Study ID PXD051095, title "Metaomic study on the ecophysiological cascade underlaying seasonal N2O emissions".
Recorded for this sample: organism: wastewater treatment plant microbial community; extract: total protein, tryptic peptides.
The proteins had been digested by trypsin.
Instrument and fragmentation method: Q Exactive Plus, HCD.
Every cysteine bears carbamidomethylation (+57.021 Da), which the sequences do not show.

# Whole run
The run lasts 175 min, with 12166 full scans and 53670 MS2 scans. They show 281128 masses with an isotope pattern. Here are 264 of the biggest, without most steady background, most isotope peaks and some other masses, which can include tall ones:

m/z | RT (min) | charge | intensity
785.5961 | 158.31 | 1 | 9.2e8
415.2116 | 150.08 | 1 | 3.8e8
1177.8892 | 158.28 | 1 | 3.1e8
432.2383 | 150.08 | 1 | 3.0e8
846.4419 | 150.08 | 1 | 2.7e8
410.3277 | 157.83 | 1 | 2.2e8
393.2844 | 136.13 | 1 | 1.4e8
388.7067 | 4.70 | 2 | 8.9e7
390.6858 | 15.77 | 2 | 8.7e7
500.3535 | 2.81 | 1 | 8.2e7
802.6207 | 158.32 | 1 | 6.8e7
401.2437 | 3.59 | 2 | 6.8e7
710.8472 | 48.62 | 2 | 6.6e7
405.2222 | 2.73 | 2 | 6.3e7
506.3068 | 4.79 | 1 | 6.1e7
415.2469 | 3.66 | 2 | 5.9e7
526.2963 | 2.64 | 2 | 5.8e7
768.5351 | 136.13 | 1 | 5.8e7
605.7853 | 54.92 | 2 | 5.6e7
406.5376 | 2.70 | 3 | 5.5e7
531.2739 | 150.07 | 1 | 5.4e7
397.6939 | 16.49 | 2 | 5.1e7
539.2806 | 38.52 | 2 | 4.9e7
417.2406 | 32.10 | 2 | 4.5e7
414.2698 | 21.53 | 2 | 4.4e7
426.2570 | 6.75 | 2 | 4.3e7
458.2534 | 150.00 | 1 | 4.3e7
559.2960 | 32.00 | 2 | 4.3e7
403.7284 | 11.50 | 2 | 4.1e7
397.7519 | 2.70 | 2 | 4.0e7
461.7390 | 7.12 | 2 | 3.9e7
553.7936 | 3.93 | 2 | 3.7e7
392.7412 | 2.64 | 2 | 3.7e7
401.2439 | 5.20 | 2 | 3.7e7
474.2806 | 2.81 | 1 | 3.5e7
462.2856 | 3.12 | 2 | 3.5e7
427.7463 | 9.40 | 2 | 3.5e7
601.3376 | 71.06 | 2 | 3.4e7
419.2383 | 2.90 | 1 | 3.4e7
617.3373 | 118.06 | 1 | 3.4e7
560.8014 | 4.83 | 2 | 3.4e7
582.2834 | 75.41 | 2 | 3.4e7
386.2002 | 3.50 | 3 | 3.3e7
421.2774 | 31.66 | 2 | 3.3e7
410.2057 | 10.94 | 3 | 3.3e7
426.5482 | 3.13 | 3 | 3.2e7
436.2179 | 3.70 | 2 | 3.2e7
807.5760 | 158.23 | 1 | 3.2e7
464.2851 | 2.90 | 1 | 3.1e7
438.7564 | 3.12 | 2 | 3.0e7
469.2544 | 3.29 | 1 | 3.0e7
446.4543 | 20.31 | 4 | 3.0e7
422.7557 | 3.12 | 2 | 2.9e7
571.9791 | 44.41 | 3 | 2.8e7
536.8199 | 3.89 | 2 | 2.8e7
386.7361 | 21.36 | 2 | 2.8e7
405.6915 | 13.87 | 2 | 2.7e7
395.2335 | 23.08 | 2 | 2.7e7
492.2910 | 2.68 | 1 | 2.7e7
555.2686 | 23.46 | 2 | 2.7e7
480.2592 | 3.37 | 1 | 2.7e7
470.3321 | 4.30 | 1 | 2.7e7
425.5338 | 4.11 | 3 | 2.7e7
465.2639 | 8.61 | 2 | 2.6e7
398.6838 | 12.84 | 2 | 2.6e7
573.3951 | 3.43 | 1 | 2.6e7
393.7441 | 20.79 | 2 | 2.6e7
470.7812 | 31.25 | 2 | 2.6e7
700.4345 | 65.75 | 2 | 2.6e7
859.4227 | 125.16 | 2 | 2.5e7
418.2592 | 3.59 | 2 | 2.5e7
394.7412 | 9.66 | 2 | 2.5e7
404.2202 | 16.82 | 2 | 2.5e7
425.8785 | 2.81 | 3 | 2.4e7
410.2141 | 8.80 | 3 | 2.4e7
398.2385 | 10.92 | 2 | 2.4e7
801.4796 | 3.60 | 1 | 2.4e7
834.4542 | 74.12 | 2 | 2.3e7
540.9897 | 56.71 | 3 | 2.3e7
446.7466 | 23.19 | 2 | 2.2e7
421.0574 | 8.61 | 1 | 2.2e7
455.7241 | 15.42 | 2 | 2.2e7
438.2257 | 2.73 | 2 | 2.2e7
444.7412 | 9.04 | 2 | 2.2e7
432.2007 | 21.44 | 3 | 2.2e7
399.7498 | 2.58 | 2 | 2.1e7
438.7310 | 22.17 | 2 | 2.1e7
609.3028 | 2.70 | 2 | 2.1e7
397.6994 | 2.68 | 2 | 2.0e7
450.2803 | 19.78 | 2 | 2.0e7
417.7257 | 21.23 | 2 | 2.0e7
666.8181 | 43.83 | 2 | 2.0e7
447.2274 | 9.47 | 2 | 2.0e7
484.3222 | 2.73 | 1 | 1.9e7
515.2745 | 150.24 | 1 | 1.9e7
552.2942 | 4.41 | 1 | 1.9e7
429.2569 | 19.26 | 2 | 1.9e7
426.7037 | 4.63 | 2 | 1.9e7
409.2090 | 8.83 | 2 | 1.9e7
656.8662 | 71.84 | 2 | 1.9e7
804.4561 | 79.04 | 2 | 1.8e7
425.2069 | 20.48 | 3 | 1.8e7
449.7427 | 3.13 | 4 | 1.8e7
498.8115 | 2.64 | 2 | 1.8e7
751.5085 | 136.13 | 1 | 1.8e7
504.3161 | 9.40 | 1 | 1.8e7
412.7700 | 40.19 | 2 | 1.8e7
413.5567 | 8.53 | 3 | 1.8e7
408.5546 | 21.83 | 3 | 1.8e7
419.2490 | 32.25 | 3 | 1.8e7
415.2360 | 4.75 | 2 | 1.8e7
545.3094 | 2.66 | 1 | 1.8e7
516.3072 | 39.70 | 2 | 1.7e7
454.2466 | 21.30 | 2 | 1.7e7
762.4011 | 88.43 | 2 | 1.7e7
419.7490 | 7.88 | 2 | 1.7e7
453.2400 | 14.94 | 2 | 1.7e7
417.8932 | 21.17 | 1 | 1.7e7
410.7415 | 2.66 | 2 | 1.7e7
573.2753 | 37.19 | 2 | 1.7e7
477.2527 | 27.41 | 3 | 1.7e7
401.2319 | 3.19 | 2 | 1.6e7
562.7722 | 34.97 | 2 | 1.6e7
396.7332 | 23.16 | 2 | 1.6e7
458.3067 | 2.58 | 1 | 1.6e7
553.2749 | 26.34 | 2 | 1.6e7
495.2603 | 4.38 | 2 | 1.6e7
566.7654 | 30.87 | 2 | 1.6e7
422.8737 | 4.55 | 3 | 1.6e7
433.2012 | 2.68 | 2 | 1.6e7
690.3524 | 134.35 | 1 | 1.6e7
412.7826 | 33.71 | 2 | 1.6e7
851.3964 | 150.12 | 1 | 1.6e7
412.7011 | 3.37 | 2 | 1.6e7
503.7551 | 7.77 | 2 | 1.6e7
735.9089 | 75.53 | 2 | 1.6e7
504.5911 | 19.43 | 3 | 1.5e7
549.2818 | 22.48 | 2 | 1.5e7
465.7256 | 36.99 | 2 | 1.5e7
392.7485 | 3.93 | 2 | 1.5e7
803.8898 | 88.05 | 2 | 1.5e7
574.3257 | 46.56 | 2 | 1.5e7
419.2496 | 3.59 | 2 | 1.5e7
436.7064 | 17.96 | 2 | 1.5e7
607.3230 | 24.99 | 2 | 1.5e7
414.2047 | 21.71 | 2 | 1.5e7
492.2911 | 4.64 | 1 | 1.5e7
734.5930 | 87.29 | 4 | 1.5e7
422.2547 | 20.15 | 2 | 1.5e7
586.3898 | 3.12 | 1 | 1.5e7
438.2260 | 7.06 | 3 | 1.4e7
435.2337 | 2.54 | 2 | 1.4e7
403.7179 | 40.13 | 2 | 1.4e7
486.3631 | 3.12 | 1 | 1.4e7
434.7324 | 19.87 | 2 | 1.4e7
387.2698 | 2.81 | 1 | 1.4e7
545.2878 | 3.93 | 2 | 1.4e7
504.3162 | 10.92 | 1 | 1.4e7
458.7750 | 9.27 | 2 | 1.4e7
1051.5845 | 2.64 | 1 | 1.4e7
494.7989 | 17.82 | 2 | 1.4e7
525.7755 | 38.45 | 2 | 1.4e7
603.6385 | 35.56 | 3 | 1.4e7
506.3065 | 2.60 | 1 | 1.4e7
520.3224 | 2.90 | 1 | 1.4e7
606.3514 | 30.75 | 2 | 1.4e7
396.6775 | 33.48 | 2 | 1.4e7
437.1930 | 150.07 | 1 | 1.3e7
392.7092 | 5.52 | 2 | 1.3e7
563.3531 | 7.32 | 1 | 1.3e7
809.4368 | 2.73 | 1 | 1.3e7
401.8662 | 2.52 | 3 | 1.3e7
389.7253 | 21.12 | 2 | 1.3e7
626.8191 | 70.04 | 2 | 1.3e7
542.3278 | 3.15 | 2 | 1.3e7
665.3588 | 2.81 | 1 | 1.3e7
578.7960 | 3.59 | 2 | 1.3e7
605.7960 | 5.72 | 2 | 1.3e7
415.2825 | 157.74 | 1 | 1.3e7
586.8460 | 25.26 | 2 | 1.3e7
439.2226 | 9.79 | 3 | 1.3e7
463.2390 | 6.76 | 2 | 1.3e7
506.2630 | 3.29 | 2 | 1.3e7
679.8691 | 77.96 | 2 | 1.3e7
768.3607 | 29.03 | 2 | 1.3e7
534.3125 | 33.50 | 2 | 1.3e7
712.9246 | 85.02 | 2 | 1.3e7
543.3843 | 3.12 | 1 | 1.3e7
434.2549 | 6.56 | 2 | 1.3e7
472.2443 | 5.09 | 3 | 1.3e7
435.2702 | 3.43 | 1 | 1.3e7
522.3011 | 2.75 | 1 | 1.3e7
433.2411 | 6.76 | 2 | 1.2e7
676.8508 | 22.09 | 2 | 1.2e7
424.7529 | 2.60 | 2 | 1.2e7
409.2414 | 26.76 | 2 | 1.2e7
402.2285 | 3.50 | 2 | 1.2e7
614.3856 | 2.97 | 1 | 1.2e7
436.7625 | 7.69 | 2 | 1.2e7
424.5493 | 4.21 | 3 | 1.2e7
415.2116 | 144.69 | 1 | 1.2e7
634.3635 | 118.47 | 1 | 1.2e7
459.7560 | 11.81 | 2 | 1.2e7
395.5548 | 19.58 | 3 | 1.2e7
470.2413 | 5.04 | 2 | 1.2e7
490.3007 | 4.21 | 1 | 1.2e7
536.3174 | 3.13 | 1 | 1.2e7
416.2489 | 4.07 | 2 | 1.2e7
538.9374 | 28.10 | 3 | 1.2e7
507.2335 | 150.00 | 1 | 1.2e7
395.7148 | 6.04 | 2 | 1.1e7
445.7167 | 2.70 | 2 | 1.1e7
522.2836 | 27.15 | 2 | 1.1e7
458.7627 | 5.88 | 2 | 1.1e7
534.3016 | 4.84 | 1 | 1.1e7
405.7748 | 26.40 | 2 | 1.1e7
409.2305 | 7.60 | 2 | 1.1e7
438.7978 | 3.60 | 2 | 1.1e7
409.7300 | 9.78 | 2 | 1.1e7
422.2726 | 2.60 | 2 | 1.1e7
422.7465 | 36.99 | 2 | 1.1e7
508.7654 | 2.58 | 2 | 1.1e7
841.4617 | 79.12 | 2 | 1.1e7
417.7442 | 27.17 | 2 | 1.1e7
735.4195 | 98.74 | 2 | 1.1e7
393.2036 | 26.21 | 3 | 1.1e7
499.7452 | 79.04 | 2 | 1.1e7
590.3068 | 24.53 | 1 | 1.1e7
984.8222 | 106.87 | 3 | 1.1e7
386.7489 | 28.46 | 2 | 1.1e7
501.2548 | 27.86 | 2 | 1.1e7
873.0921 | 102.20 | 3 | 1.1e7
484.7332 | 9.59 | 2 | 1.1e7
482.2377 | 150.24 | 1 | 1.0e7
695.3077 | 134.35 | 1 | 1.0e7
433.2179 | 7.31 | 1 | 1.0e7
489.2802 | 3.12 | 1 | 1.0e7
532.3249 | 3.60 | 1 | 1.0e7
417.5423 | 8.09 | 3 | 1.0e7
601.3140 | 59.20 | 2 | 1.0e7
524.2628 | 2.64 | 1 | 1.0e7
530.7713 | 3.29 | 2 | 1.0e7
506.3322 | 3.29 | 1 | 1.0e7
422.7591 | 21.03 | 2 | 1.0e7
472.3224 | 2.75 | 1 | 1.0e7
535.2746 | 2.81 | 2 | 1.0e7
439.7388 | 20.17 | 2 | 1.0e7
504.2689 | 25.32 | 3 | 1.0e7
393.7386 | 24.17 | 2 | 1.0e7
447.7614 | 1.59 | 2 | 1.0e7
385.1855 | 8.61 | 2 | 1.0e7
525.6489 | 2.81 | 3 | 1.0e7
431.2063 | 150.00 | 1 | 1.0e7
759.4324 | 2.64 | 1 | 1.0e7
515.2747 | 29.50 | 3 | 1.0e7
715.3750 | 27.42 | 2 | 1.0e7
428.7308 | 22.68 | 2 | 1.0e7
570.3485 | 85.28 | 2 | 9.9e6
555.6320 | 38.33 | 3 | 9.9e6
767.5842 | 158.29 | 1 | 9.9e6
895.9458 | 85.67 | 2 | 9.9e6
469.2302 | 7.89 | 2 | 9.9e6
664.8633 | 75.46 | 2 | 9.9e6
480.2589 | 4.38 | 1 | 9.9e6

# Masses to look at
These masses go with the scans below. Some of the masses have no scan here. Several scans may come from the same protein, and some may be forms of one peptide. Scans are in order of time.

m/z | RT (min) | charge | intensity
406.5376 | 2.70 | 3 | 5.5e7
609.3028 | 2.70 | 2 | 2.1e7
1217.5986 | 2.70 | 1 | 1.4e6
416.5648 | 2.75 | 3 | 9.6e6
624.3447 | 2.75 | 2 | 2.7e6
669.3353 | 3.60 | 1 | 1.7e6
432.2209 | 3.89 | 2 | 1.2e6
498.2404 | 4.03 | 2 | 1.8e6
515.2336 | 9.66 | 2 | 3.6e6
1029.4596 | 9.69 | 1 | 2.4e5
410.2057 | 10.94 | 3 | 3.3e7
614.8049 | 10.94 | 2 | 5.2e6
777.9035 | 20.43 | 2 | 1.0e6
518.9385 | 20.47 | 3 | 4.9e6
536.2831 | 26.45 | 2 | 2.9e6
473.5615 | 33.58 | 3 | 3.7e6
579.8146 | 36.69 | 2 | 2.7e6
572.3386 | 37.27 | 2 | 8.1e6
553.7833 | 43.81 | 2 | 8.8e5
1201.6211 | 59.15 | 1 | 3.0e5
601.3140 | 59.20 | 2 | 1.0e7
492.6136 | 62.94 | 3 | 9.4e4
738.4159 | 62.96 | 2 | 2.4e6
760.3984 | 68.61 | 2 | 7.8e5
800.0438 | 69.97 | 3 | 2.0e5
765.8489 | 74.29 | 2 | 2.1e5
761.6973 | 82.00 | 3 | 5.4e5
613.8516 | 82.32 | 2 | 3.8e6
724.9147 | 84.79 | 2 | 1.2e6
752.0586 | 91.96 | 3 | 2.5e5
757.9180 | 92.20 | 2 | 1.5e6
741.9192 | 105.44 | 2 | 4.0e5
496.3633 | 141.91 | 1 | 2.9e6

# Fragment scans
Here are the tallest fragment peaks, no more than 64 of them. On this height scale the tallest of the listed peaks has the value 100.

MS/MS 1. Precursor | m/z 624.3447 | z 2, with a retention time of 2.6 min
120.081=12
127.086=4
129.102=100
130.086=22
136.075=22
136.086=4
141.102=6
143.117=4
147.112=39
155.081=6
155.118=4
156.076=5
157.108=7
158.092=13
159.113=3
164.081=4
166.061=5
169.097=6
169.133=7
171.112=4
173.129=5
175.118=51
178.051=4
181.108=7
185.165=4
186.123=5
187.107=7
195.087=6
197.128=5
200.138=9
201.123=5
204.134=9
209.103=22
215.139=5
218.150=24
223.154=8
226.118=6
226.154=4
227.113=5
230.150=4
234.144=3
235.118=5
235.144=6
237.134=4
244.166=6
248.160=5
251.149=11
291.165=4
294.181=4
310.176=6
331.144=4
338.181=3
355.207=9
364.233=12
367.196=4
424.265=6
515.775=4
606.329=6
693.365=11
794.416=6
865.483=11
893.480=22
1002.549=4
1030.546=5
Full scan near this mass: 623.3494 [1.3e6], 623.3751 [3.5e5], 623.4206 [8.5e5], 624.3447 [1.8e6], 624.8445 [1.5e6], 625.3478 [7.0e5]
Possible peptides:
1) APVRPGDTVHAK - 95%
From: a variant or close relative of (R)-specific enoyl-CoA hydratase (phaJ, A0A080LVX2, Candidatus Accumulibacter)
Marked peaks: y(1)-H2O (129.102), y(1)-NH3 (130.086), a(2) (141.102), y(1) (147.112), b(2) (169.097), y(2)-H2O (200.138), y(2)-NH3 (201.123), y(2) (218.150), y(3)-NH3 (338.181), y(3) (355.207), b(4) (424.265), b(10)^2 (515.775), b(7) (693.365), b(8) (794.416), a(9) (865.483), b(9) (893.480), a(10) (1002.549), b(10) (1030.546)

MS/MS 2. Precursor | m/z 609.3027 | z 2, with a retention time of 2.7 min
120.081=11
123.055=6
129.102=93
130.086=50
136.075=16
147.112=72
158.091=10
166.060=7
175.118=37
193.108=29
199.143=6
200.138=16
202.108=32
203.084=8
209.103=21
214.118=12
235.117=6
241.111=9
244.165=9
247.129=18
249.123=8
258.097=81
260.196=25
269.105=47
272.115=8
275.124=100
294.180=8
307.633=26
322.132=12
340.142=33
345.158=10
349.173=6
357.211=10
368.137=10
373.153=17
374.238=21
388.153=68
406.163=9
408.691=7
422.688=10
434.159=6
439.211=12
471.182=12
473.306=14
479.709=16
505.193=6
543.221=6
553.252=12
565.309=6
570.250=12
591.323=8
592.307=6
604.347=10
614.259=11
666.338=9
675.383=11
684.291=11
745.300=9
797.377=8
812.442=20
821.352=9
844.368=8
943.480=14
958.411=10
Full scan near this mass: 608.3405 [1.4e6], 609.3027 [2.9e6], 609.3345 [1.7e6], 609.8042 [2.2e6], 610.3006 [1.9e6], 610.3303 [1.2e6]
Possible peptides:
1) HHMHAMLNVK - 99%
From: a variant or close relative of Ammonia monooxygenase subunit B (SAMN05216334_10989, A0A1H5UXP0, Nitrosomonas ureae)
Marked peaks: y(1)-H2O (129.102), y(1)-NH3 (130.086), y(1) (147.112), a(2) (247.129), b(2) (275.124), b(5)^2 (307.633), MHA internal (340.142), b(6)^2 (373.153), b(3)-H2O (388.153), b(3) (406.163), MHAM internal (471.182), y(4) (473.306), b(4) (543.221), y(5) (604.347), b(5) (614.259), y(6) (675.383), b(6) (745.300), y(7) (812.442), y(8) (943.480)

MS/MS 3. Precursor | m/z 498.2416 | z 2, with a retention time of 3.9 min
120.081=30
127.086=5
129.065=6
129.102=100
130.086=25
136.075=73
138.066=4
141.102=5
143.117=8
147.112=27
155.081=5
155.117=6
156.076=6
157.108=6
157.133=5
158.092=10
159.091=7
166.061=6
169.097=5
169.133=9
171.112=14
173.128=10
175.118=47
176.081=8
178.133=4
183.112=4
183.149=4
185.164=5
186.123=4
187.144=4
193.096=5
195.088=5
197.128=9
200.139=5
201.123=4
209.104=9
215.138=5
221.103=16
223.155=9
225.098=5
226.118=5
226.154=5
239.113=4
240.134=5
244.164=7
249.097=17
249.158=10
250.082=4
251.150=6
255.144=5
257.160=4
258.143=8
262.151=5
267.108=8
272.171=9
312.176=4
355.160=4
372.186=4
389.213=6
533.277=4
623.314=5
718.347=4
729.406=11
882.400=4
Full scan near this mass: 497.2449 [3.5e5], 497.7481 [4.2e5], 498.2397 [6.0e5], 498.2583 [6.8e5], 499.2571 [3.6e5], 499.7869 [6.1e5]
Possible peptides:
1) IGSDAYNQK - 98%
From: OmpA family protein (E4Q23_13225, A0ABX1U007, Candidatus Accumulibacter)
Marked peaks: y(1)-H2O (129.102), y(1)-NH3 (130.086), imm Y (136.075), a(2) (143.117), y(1) (147.112), b(2) (171.112), b(3)-H2O (240.134), y(2)-H2O (257.160), b(3) (258.143), b(4)-H2O (355.160), y(3)-NH3 (372.186), y(3) (389.213), y(5) (623.314), y(8) (882.400)

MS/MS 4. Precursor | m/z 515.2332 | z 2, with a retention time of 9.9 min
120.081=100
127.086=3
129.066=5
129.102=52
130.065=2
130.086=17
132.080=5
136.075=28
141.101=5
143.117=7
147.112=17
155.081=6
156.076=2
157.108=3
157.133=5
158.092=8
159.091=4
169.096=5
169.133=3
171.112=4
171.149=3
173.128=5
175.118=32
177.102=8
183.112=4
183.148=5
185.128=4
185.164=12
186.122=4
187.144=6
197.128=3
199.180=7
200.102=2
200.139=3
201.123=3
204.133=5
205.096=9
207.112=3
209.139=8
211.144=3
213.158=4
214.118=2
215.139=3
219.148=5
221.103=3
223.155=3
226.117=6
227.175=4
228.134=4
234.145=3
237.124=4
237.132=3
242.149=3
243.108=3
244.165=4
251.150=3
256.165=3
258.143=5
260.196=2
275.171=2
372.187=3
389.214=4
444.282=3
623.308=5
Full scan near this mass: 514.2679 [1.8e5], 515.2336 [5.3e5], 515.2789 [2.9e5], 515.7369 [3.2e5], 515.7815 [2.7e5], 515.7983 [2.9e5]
Possible peptides:
1) FGSDAYNQK - 98%
From: a variant or close relative of OmpA family protein (E4Q23_13225, A0ABX1U007, Candidatus Accumulibacter)
Marked peaks: imm F (120.081), y(1)-H2O (129.102), y(1)-NH3 (130.086), imm Y (136.075), y(1) (147.112), a(2) (177.102), b(2) (205.096), NQ internal (243.108), y(2)-NH3 (258.143), y(2) (275.171), y(3)-NH3 (372.187), y(3) (389.214), y(5) (623.308)

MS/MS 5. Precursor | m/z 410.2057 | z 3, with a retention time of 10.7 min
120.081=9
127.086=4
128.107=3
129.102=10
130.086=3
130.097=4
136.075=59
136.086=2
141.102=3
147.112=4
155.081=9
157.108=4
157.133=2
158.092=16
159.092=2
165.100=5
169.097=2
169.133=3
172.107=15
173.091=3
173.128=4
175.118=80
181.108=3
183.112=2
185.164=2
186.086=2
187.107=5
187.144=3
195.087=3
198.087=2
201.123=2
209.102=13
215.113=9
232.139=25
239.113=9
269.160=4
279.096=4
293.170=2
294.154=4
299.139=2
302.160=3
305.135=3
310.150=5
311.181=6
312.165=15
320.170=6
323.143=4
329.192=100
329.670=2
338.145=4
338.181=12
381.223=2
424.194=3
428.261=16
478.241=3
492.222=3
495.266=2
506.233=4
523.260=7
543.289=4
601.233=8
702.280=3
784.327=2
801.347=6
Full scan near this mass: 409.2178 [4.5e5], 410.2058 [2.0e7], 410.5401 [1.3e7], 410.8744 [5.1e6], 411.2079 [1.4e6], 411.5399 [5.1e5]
Possible peptides:
1) VTHANYDVPGR - 99%
From: Ammonia monooxygenase subunit B (SAMN05216334_10989, A0A1H5UXP0, Nitrosomonas ureae)
Marked peaks: PG-CO internal (127.086), imm Y (136.075), PG internal (155.081), y(1)-H2O (157.108), y(1)-NH3 (158.092), y(3)^2 (165.100), a(2) (173.128), y(1) (175.118), HA-CO internal (181.108), b(2)-H2O (183.112), AN internal (186.086), b(2) (201.123), HA internal (209.102), y(2)-NH3 (215.113), y(2) (232.139), TH internal (239.113), YD internal (279.096), THA internal (310.150), y(3)-H2O (311.181), y(3)-NH3 (312.165), b(3)-H2O (320.170), HAN internal (323.143), y(3) (329.192), b(3) (338.181), THAN internal (424.194), y(4) (428.261), a(5) (495.266), b(5)-NH3 (506.233), b(5) (523.260), y(5) (543.289), b(7)-NH3 (784.327), b(7) (801.347)

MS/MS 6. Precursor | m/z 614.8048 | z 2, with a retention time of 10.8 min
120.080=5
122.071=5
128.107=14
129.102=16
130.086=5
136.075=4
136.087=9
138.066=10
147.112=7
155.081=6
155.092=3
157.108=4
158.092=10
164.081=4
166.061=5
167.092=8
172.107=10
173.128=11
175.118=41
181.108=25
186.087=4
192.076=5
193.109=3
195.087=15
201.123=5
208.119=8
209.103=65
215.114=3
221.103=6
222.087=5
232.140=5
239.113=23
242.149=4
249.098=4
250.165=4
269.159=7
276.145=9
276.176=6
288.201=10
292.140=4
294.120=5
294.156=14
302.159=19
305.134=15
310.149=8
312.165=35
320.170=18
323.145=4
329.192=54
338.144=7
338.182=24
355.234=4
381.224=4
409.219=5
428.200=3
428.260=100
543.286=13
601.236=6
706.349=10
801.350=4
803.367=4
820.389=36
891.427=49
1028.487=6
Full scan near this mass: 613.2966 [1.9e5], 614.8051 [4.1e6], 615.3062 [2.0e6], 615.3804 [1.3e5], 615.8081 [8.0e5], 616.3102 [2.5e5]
The same neutral mass as scan 5, in a different charge state and at about the same time. Recurring here: scan 5's b(2), b(3), b(7), y(1), y(2), y(3), y(4) and y(5).
Possible peptides:
1) VTHANYDVPGR - 99%
From: Ammonia monooxygenase subunit B (SAMN05216334_10989, A0A1H5UXP0, Nitrosomonas ureae)
Marked peaks: imm Y (136.075), PG internal (155.081), y(1)-H2O (157.108), y(1)-NH3 (158.092), a(2) (173.128), y(1) (175.118), HA-CO internal (181.108), AN internal (186.087), b(2) (201.123), HA internal (209.103), y(2)-NH3 (215.114), TH-H2O internal (221.103), y(2) (232.140), TH internal (239.113), THA-H2O internal (292.140), THA internal (310.149), y(3)-NH3 (312.165), b(3)-H2O (320.170), HAN internal (323.145), y(3) (329.192), b(3) (338.182), a(4) (381.224), b(4) (409.219), y(4) (428.260), y(5) (543.286), y(6) (706.349), b(7) (801.350), y(7)-NH3 (803.367), y(7) (820.389), y(8) (891.427), y(9) (1028.487)

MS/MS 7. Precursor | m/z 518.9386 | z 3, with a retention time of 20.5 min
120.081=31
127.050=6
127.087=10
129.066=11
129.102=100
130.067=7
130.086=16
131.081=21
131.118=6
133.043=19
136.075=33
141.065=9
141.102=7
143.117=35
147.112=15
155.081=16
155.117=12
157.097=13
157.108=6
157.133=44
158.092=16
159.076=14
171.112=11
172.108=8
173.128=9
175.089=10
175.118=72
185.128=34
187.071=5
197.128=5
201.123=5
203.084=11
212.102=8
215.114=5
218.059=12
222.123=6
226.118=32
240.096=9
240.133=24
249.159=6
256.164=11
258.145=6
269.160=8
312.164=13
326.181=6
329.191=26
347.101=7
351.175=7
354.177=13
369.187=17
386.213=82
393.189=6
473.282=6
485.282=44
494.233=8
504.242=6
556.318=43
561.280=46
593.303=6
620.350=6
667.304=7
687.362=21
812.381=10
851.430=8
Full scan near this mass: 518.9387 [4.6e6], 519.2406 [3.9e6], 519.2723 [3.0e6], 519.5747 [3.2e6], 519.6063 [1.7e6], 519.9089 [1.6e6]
Possible peptides:
1) EKPQQGTVMAVGPGR - 99%
From: Co-chaperonin GroES (groES, R4YWT4, Candidatus Neomicrothrix)
Marked peaks: y(1)-H2O (157.108), y(1)-NH3 (158.092), y(1) (175.118), GPG internal (212.102), y(2)-NH3 (215.114), b(2)-H2O (240.133), b(2) (258.145), y(3)-NH3 (312.164), y(3) (329.191), PQQ internal (354.177), y(4)-NH3 (369.187), y(4) (386.213), y(5) (485.282), y(6) (556.318), b(5)-H2O (593.303), y(7) (687.362), b(8)-NH3 (851.430)

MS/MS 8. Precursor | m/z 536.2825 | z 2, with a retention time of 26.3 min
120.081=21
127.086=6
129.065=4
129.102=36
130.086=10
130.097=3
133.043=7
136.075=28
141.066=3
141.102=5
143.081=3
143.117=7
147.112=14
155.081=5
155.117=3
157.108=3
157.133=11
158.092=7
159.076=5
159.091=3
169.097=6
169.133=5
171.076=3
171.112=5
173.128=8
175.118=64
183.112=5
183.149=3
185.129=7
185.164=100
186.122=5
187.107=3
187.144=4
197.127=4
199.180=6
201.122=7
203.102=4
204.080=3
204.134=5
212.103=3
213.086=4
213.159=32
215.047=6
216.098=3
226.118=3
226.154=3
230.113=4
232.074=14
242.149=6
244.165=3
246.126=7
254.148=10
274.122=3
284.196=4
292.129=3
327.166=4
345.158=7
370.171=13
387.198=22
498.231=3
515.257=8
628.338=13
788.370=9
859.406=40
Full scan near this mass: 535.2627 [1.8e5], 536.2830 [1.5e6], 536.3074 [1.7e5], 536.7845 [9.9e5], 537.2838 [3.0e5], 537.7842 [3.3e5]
Possible peptides:
1) VIACLQPDR - 95%
From: OmpA family protein (E4Q23_13225, A0ABX1U007, Candidatus Accumulibacter)
Marked peaks: imm C(cam) (133.043), y(1)-H2O (157.108), IA-CO internal (157.133), y(1)-NH3 (158.092), y(1) (175.118), IA internal (185.129), a(2) (185.164), AC-CO internal (204.080), PD internal (213.086), b(2) (213.159), QP internal (226.118), AC internal (232.074), LQ internal (242.149), CL-CO internal (246.126), CL internal (274.122), b(3) (284.196), IAC internal (345.158), y(3)-NH3 (370.171), y(3) (387.198), y(4)-NH3 (498.231), y(4) (515.257), y(5) (628.338), y(6) (788.370), y(7) (859.406)

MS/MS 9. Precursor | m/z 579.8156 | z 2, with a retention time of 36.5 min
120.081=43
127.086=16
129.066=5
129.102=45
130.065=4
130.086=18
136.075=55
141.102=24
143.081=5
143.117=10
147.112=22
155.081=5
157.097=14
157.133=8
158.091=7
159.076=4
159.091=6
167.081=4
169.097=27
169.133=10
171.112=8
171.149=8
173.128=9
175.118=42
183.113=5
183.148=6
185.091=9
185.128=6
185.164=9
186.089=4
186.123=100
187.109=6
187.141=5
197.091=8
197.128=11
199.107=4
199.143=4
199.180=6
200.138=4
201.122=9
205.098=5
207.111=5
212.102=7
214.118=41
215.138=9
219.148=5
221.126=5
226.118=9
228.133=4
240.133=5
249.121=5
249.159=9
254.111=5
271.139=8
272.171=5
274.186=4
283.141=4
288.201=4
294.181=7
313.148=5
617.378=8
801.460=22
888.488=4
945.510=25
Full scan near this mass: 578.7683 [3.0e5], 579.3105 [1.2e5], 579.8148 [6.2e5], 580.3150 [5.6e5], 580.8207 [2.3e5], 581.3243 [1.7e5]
Possible peptides:
1) NVGSPSPVFVR - 99%
From: Ammonia monooxygenase subunit B (SAMN05216334_10989, A0A1H5UXP0, Nitrosomonas ureae)
Marked peaks: imm F (120.081), y(1)-NH3 (158.091), y(1) (175.118), a(2) (186.123), b(2)-NH3 (197.091), b(2) (214.118), b(3)-NH3 (254.111), b(3) (271.139), y(2) (274.186), y(5) (617.378), y(7) (801.460), y(8) (888.488), y(9) (945.510)

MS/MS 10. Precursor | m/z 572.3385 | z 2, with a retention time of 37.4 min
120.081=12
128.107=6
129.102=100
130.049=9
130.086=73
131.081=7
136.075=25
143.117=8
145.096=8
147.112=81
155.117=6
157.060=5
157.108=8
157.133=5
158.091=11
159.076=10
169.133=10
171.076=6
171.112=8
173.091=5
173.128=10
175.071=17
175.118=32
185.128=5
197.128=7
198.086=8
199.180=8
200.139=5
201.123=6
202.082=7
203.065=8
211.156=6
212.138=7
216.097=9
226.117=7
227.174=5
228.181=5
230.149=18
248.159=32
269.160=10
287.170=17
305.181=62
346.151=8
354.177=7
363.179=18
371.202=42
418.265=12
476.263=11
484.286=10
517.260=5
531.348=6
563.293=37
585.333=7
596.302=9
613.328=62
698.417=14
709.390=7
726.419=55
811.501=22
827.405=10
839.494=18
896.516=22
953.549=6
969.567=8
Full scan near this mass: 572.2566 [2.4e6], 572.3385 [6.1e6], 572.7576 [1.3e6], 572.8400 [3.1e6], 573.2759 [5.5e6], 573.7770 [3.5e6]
Possible peptides:
1) RVDIELIGTK - 99%
From: OmpA family protein (E4Q23_13225, A0ABX1U007, Candidatus Accumulibacter)
Marked peaks: y(1)-H2O (129.102), y(1)-NH3 (130.086), GT-CO internal (131.081), IG-CO internal (143.117), y(1) (147.112), GT internal (159.076), IG internal (171.112), LI-CO internal (199.180), LI internal (227.174), a(2) (228.181), y(2)-H2O (230.149), y(2) (248.159), y(3)-H2O (287.170), y(3) (305.181), b(3)-NH3 (354.177), b(3) (371.202), y(4) (418.265), b(4) (484.286), y(5) (531.348), a(5) (585.333), b(5)-NH3 (596.302), b(5) (613.328), b(6)-NH3 (709.390), a(7) (811.501), b(7) (839.494), b(8) (896.516)

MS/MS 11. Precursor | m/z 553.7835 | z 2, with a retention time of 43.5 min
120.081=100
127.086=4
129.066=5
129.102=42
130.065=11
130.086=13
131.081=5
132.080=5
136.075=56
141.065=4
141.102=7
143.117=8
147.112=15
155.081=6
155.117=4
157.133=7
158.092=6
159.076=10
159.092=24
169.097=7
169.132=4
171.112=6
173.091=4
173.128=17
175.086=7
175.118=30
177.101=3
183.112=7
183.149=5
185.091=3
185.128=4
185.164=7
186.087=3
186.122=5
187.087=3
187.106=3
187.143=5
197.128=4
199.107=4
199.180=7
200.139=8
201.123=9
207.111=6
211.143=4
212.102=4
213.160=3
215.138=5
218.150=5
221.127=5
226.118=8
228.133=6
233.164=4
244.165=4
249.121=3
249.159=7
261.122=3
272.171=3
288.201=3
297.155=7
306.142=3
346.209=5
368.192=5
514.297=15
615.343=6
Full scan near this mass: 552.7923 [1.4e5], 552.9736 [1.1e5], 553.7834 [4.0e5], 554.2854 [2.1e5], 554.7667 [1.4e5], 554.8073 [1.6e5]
Possible peptides:
1) TGFWTPAGAAK - 99%
From: OmpA family protein (E4Q23_13225, A0ABX1U007, Candidatus Accumulibacter)
Marked peaks: imm F (120.081), y(1)-H2O (129.102), y(1)-NH3 (130.086), a(2) (131.081), b(2)-H2O (141.065), y(1) (147.112), b(2) (159.076), imm W (159.092), y(2)-H2O (200.139), y(2)-NH3 (201.123), y(2) (218.150), PAG internal (226.118), PAGA internal (297.155), b(3) (306.142), y(4) (346.209), PAGAA internal (368.192), y(6) (514.297), y(7) (615.343)

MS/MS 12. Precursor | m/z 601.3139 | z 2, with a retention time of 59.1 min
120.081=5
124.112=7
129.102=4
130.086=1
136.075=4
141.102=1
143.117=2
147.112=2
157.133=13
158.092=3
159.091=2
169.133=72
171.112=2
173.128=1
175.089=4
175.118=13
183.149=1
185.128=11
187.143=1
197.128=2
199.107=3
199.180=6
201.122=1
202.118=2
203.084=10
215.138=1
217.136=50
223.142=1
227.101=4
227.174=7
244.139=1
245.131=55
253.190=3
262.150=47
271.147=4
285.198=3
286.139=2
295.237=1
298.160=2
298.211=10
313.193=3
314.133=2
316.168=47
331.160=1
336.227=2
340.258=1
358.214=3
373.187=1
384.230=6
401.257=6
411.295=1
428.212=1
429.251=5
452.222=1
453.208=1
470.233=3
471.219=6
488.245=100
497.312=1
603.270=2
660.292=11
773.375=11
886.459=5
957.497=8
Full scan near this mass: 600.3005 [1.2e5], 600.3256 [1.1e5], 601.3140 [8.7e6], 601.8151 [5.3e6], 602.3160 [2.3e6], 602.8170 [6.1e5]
Possible peptides:
1) LMALLGDPESR - 99%
From: Ammonia monooxygenase subunit B (SAMN05216334_10989, A0A1H5UXP0, Nitrosomonas ureae)
Marked peaks: LG-CO internal (143.117), AL-CO internal (157.133), y(1)-NH3 (158.092), LG internal (171.112), MA-CO internal (175.089), y(1) (175.118), AL internal (185.128), PE-CO internal (199.107), LL-CO internal (199.180), MA internal (203.084), a(2) (217.136), PE internal (227.101), LL internal (227.174), y(2)-H2O (244.139), b(2) (245.131), y(2) (262.150), LGD internal (286.139), b(3)-H2O (298.160), ALL internal (298.211), PES internal (314.133), b(3) (316.168), a(4) (401.257), b(4) (429.251), y(4)-H2O (470.233), y(4)-NH3 (471.219), y(4) (488.245), y(5) (603.270), y(6) (660.292), y(7) (773.375), y(8) (886.459), y(9) (957.497)

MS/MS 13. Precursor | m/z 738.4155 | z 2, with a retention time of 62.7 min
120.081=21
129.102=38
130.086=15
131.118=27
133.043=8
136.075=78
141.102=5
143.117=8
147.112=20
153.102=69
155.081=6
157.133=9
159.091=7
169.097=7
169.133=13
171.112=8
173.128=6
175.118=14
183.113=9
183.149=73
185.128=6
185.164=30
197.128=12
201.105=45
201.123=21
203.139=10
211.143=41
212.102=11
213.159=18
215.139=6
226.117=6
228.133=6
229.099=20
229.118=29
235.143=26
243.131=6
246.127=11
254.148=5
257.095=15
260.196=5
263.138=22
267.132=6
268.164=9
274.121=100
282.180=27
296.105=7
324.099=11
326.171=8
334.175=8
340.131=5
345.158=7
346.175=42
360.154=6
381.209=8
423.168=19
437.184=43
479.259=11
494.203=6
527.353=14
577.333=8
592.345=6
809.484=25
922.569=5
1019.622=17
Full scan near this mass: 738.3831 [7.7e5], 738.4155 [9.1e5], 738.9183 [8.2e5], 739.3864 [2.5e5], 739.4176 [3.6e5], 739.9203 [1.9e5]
Possible peptides:
1) VEPMPIAPNPVAIK - 90%
From: Ammonia monooxygenase subunit B (SAMN05216334_10989, A0A1H5UXP0, Nitrosomonas ureae)
Marked peaks: y(1)-H2O (129.102), y(1)-NH3 (130.086), y(1) (147.112), a(2) (201.123), b(2) (229.118), y(2) (260.196), b(3) (326.171), y(5) (527.353), y(8) (809.484), y(9) (922.569), y(10) (1019.622)

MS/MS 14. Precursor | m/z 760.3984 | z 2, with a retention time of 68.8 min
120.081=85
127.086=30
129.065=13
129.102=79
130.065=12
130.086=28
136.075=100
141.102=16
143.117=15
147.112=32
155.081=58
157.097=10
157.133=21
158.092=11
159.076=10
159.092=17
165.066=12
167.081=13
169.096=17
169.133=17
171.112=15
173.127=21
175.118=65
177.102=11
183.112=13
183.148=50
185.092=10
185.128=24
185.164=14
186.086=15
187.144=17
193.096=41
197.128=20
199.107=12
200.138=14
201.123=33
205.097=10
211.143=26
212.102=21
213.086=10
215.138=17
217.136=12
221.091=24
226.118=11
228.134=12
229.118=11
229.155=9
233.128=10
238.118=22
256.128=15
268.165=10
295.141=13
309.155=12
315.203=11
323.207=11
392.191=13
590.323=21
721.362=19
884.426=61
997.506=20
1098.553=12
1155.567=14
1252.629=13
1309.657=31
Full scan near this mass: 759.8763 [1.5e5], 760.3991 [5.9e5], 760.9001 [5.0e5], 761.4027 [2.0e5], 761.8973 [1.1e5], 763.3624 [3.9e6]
Possible peptides:
1) LPGPGTIYMSQSLR - 99%
From: (R)-specific enoyl-CoA hydratase (phaJ, A0A080LVX2, Candidatus Accumulibacter)
Marked peaks: imm Y (136.075), y(1)-NH3 (158.092), y(1) (175.118), a(2) (183.148), b(2) (211.143), GPG internal (212.102), PGT-H2O internal (238.118), PGT internal (256.128), b(3) (268.165), PGPG internal (309.155), y(5) (590.323), y(6) (721.362), y(7) (884.426), y(8) (997.506), y(9) (1098.553), y(10) (1155.567), y(11) (1252.629), y(12) (1309.657)

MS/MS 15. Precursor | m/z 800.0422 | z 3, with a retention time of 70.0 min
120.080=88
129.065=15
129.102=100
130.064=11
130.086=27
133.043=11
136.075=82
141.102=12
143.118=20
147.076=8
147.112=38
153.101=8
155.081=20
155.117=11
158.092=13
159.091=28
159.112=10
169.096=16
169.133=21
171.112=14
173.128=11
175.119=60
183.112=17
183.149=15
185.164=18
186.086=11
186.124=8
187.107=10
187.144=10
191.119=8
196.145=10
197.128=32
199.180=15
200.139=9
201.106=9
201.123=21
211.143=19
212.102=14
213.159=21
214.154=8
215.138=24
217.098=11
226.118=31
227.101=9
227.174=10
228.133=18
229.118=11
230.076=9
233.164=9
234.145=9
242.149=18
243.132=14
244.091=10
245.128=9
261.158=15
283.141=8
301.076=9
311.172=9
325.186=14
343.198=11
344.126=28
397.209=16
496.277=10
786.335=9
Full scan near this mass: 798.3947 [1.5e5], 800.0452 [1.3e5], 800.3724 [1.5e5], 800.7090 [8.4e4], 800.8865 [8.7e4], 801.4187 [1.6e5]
Possible peptides:
1) IGDDNDRVPMDISTGDTVVYSK isolated at M+1 - 80%
2) other - 20%
From: Co-chaperonin GroES (groES, R4YWT4, Candidatus Neomicrothrix), if the peptide is right
Marked peaks: y(1)-H2O (129.102), y(1)-NH3 (130.086), imm Y (136.075), a(2) (143.118), y(1) (147.112), b(2)-H2O (153.101), b(2) (171.112), y(2) (234.145), y(3) (397.209), y(4) (496.277), b(7) (786.335)

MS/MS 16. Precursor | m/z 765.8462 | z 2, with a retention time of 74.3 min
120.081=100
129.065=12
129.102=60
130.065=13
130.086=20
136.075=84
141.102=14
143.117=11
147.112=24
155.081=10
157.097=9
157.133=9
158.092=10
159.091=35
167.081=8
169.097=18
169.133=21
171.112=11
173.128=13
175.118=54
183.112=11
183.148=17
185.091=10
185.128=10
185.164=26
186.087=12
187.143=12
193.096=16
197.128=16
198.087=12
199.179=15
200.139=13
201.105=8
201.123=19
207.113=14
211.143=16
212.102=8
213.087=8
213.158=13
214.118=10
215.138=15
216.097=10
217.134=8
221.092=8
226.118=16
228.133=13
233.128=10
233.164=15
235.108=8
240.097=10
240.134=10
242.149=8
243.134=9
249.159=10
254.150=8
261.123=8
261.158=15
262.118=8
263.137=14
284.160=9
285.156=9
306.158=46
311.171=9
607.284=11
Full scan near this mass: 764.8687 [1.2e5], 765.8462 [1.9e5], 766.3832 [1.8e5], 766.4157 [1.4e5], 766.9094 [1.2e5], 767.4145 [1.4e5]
Possible peptides:
1) GASFGYNNLVSDMR - 85%
2) other - 15%
From: 2-dehydro-3-deoxyphosphooctonate aldolase (kdsA, A0A5S4EIK3, Candidatus Accumulibacter)
Marked peaks: imm F (120.081), b(2) (129.065), imm Y (136.075), y(1)-NH3 (158.092), y(1) (175.118), b(3)-H2O (198.087), b(3) (216.097), y(2) (306.158), y(5) (607.284)

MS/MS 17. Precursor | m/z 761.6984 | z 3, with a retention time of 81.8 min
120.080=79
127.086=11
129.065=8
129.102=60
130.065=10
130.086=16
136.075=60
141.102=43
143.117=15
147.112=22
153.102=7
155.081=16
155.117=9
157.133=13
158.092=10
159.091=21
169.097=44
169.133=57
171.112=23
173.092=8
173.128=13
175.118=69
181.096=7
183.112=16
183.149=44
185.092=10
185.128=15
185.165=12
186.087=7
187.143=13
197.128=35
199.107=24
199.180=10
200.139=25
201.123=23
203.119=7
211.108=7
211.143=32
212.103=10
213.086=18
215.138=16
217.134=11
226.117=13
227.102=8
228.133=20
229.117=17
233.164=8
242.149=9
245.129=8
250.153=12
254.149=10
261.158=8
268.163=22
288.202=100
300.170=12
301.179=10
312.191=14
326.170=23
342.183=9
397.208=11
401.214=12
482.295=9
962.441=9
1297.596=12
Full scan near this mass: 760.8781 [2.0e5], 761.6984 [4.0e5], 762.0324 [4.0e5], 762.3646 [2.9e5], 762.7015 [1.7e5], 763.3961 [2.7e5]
Possible peptides:
1) APVEFPIMTPTHGNDCIDIR - 80%
2) other - 20%
From: Citrate synthase (gltA_1, A0A080M9B8, Candidatus Accumulibacter), if the peptide is right
Marked peaks: imm F (120.080), a(2) (141.102), y(1)-NH3 (158.092), b(2) (169.097), y(1) (175.118), b(3)-H2O (250.153), b(3) (268.163), y(2) (288.202), PVE internal (326.170), PIM internal (342.183), b(4) (397.208), y(8) (962.441), y(11) (1297.596)

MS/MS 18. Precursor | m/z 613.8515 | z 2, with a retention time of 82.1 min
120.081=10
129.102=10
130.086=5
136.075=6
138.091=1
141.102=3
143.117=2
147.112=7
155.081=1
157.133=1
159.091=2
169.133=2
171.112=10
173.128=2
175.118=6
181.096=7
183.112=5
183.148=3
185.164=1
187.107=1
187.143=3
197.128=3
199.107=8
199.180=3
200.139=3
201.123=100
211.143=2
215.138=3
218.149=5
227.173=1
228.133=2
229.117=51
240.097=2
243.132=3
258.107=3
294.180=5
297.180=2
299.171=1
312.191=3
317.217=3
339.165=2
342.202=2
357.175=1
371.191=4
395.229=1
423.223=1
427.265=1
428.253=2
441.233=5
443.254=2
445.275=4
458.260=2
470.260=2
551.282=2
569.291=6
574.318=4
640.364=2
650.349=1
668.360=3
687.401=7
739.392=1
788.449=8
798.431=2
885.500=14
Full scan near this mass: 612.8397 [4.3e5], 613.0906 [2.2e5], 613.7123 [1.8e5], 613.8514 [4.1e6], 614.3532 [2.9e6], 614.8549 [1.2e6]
Possible peptides:
1) DLLPTLEQVAK - 75%
2) other - 25%
Marked peaks: y(1)-H2O (129.102), y(1)-NH3 (130.086), VA-CO internal (143.117), y(1) (147.112), VA internal (171.112), PT-H2O internal (181.096), LP-CO internal (183.148), TL-CO internal (187.143), TL-H2O internal (197.128), PT internal (199.107), LL-CO internal (199.180), y(2)-H2O (200.139), a(2) (201.123), LP internal (211.143), TL internal (215.138), y(2) (218.149), LL internal (227.173), QV internal (228.133), b(2) (229.117), EQ-H2O internal (240.097), LE internal (243.132), EQ internal (258.107), LPT-H2O internal (294.180), QVA internal (299.171), LPT internal (312.191), y(3) (317.217), EQV-H2O internal (339.165), b(3) (342.202), EQV internal (357.175), LEQ internal (371.191), y(4)-H2O (427.265), y(4)-NH3 (428.253), PTLE internal (441.233), y(8)^2 (443.254), y(4) (445.275), LEQV internal (470.260), PTLEQ internal (569.291), y(5) (574.318), PTLEQV internal (668.360), y(6) (687.401), y(7) (788.449), y(8) (885.500)

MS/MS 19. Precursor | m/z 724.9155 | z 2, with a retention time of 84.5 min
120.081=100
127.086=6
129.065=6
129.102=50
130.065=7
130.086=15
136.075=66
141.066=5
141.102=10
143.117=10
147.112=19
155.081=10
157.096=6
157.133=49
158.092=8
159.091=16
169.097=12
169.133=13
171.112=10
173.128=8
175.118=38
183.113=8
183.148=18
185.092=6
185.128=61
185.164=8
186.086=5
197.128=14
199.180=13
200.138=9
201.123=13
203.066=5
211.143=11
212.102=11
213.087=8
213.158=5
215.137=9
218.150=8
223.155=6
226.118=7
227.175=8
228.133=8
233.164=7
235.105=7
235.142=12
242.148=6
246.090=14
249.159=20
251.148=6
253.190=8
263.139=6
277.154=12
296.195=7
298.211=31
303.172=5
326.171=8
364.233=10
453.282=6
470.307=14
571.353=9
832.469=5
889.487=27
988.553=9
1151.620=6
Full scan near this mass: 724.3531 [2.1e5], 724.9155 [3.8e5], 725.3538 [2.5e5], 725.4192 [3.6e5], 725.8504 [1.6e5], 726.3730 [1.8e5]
Possible peptides:
1) AILYVGNFTPVVR - 99%
From: 1,4-alpha-glucan branching enzyme GlgB (glgB, A0A5S4EIJ8, Candidatus Accumulibacter)
Marked peaks: imm F (120.081), VG-CO internal (129.102), imm Y (136.075), VG internal (157.096), a(2) (157.133), y(1)-NH3 (158.092), PV-CO internal (169.133), y(1) (175.118), b(2) (185.128), PV internal (197.128), IL-CO internal (199.180), IL internal (227.175), YV-CO internal (235.142), LY-CO internal (249.159), YV internal (263.139), LY internal (277.154), PVV internal (296.195), b(3) (298.211), y(4)-NH3 (453.282), y(4) (470.307), y(5) (571.353), y(7) (832.469), y(8) (889.487), y(9) (988.553), y(10) (1151.620)

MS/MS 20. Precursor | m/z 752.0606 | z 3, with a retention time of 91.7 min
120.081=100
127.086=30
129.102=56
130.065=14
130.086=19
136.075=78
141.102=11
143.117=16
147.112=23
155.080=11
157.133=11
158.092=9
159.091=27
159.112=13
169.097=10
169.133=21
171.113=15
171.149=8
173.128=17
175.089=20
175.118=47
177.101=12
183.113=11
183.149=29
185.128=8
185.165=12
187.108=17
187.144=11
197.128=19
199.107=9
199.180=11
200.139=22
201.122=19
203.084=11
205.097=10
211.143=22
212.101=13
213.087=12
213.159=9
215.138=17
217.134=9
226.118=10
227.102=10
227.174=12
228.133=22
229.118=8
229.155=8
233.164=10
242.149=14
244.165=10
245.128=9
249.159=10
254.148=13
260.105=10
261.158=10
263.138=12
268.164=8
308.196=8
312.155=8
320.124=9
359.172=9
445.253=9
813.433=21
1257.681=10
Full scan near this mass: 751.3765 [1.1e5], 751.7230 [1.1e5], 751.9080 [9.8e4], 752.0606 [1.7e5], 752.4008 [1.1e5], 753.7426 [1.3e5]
Possible peptides:
1) AMGFDVVYLPPIHPIGHSFR isolated at M+1 - 30%
2) other - 70%
From: Alpha-1,4-glucan:maltose-1-phosphate maltosyltransferase (glgE, A0A5S4EST1, Candidatus Accumulibacter), if the peptide is right
Marked peaks: imm F (120.081), imm Y (136.075), y(1)-NH3 (158.092), a(2) (175.089), y(1) (175.118), b(2) (203.084), b(3) (260.105), PIG internal (268.164), LPP internal (308.196), GFD internal (320.124), PPIH internal (445.253), y(7) (813.433), y(11) (1257.681)

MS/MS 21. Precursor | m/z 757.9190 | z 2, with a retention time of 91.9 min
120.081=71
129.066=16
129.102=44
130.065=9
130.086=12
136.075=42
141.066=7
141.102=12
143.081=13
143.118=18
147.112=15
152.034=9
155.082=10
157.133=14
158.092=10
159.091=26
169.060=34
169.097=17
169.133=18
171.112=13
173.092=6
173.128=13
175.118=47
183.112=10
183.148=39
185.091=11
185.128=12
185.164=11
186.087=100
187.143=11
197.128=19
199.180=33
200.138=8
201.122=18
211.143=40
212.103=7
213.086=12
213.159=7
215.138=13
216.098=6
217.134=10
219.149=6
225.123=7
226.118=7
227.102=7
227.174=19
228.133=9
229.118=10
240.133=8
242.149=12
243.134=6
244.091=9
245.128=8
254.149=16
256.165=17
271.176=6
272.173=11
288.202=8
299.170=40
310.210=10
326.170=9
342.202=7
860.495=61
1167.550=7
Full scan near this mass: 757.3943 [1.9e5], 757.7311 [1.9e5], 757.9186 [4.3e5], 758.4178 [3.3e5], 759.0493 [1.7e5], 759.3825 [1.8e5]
Possible peptides:
1) GQLLQDPFLNTLR - 65%
2) other - 35%
From: RNA-binding protein Hfq (hfq, A0ABX1TR64, Candidatus Accumulibacter), if the peptide is right
Marked peaks: imm F (120.081), a(2) (158.092), b(2)-NH3 (169.060), y(1) (175.118), b(2) (186.087), a(3) (271.176), y(2) (288.202), b(3) (299.170), y(7) (860.495)

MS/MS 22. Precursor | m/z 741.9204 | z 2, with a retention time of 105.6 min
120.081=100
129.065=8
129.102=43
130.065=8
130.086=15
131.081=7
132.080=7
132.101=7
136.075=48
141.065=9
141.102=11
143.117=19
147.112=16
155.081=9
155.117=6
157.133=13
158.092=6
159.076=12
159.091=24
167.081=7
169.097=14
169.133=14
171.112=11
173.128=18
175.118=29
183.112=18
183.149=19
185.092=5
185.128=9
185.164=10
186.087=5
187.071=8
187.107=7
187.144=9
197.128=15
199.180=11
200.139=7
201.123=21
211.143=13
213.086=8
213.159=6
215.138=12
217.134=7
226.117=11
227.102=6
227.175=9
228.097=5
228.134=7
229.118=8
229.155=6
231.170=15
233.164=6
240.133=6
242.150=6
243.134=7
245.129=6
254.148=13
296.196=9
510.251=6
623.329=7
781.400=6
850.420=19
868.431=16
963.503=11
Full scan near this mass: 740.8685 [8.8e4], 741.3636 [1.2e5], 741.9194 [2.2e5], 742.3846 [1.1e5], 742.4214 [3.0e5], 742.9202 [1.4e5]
Possible peptides:
1) IAHGMLSASLISAVL - 90%
From: (R)-specific enoyl-CoA hydratase (phaJ, A0A080LVX2, Candidatus Accumulibacter)
Marked peaks: y(1) (132.101), a(2) (157.133), b(2) (185.128), y(2)-H2O (213.159), y(2) (231.170), b(5) (510.251), b(6) (623.329), b(8) (781.400), b(9)-H2O (850.420), b(9) (868.431), b(10)-H2O (963.503)

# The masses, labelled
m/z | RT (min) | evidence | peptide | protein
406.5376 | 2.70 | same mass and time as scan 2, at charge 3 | HHMHAMLNVK | a variant or close relative of Ammonia monooxygenase subunit B (A0A1H5UXP0)
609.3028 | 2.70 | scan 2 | HHMHAMLNVK | a variant or close relative of Ammonia monooxygenase subunit B (A0A1H5UXP0)
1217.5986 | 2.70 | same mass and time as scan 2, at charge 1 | HHMHAMLNVK | a variant or close relative of Ammonia monooxygenase subunit B (A0A1H5UXP0)
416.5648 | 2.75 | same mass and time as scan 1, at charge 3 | APVRPGDTVHAK | a variant or close relative of phaJ
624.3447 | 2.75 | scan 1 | APVRPGDTVHAK | a variant or close relative of phaJ
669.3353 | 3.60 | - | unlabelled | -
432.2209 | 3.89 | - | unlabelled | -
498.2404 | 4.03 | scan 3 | IGSDAYNQK | OmpA family protein (A0ABX1U007)
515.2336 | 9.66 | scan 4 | FGSDAYNQK | a variant or close relative of OmpA family protein (A0ABX1U007)
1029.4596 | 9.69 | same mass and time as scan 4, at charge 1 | FGSDAYNQK | a variant or close relative of OmpA family protein (A0ABX1U007)
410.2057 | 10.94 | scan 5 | VTHANYDVPGR | Ammonia monooxygenase subunit B (A0A1H5UXP0)
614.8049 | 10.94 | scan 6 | VTHANYDVPGR | Ammonia monooxygenase subunit B (A0A1H5UXP0)
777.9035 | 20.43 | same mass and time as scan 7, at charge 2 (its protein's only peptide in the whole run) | EKPQQGTVMAVGPGR | groES (rests on one peptide)
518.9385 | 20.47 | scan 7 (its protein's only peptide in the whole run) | EKPQQGTVMAVGPGR | groES (rests on one peptide)
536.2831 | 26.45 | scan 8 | VIACLQPDR | OmpA family protein (A0ABX1U007)
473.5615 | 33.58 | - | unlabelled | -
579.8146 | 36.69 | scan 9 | NVGSPSPVFVR | Ammonia monooxygenase subunit B (A0A1H5UXP0)
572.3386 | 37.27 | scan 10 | RVDIELIGTK | OmpA family protein (A0ABX1U007)
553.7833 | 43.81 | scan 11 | TGFWTPAGAAK | OmpA family protein (A0ABX1U007)
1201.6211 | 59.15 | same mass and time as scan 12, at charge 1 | LMALLGDPESR | Ammonia monooxygenase subunit B (A0A1H5UXP0)
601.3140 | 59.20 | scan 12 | LMALLGDPESR | Ammonia monooxygenase subunit B (A0A1H5UXP0)
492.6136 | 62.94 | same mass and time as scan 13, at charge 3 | VEPMPIAPNPVAIK | Ammonia monooxygenase subunit B (A0A1H5UXP0)
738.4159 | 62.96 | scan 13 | VEPMPIAPNPVAIK | Ammonia monooxygenase subunit B (A0A1H5UXP0)
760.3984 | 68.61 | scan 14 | LPGPGTIYMSQSLR | phaJ
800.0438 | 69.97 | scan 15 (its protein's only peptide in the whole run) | IGDDNDRVPMDISTGDTVVYSK isolated at M+1 (uncertain) | groES, if the peptide is right (rests on one peptide)
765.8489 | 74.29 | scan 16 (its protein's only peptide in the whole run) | GASFGYNNLVSDMR | kdsA (rests on one peptide)
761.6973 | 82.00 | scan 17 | APVEFPIMTPTHGNDCIDIR (uncertain) | Citrate synthase (A0A080M9B8), if the peptide is right
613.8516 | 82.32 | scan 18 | DLLPTLEQVAK (uncertain) | -
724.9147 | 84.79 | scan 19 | AILYVGNFTPVVR | glgB
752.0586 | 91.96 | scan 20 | AMGFDVVYLPPIHPIGHSFR isolated at M+1 (only a guess) | glgE, if the peptide is right
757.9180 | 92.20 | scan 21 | GQLLQDPFLNTLR (uncertain) | hfq, if the peptide is right
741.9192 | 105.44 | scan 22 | IAHGMLSASLISAVL | phaJ
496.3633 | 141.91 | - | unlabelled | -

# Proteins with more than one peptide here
- Scans 1, 14 and 22: 3 peptides of (R)-specific enoyl-CoA hydratase (phaJ, A0A080LVX2, Candidatus Accumulibacter) or of its close relatives.
- Scans 2, 5, 6, 9, 12 and 13: 5 peptides of Ammonia monooxygenase subunit B (SAMN05216334_10989, A0A1H5UXP0, Nitrosomonas ureae) or of its close relatives.
- Scans 3, 4, 8, 10 and 11: 5 peptides of OmpA family protein (E4Q23_13225, A0ABX1U007, Candidatus Accumulibacter) or of its close relatives.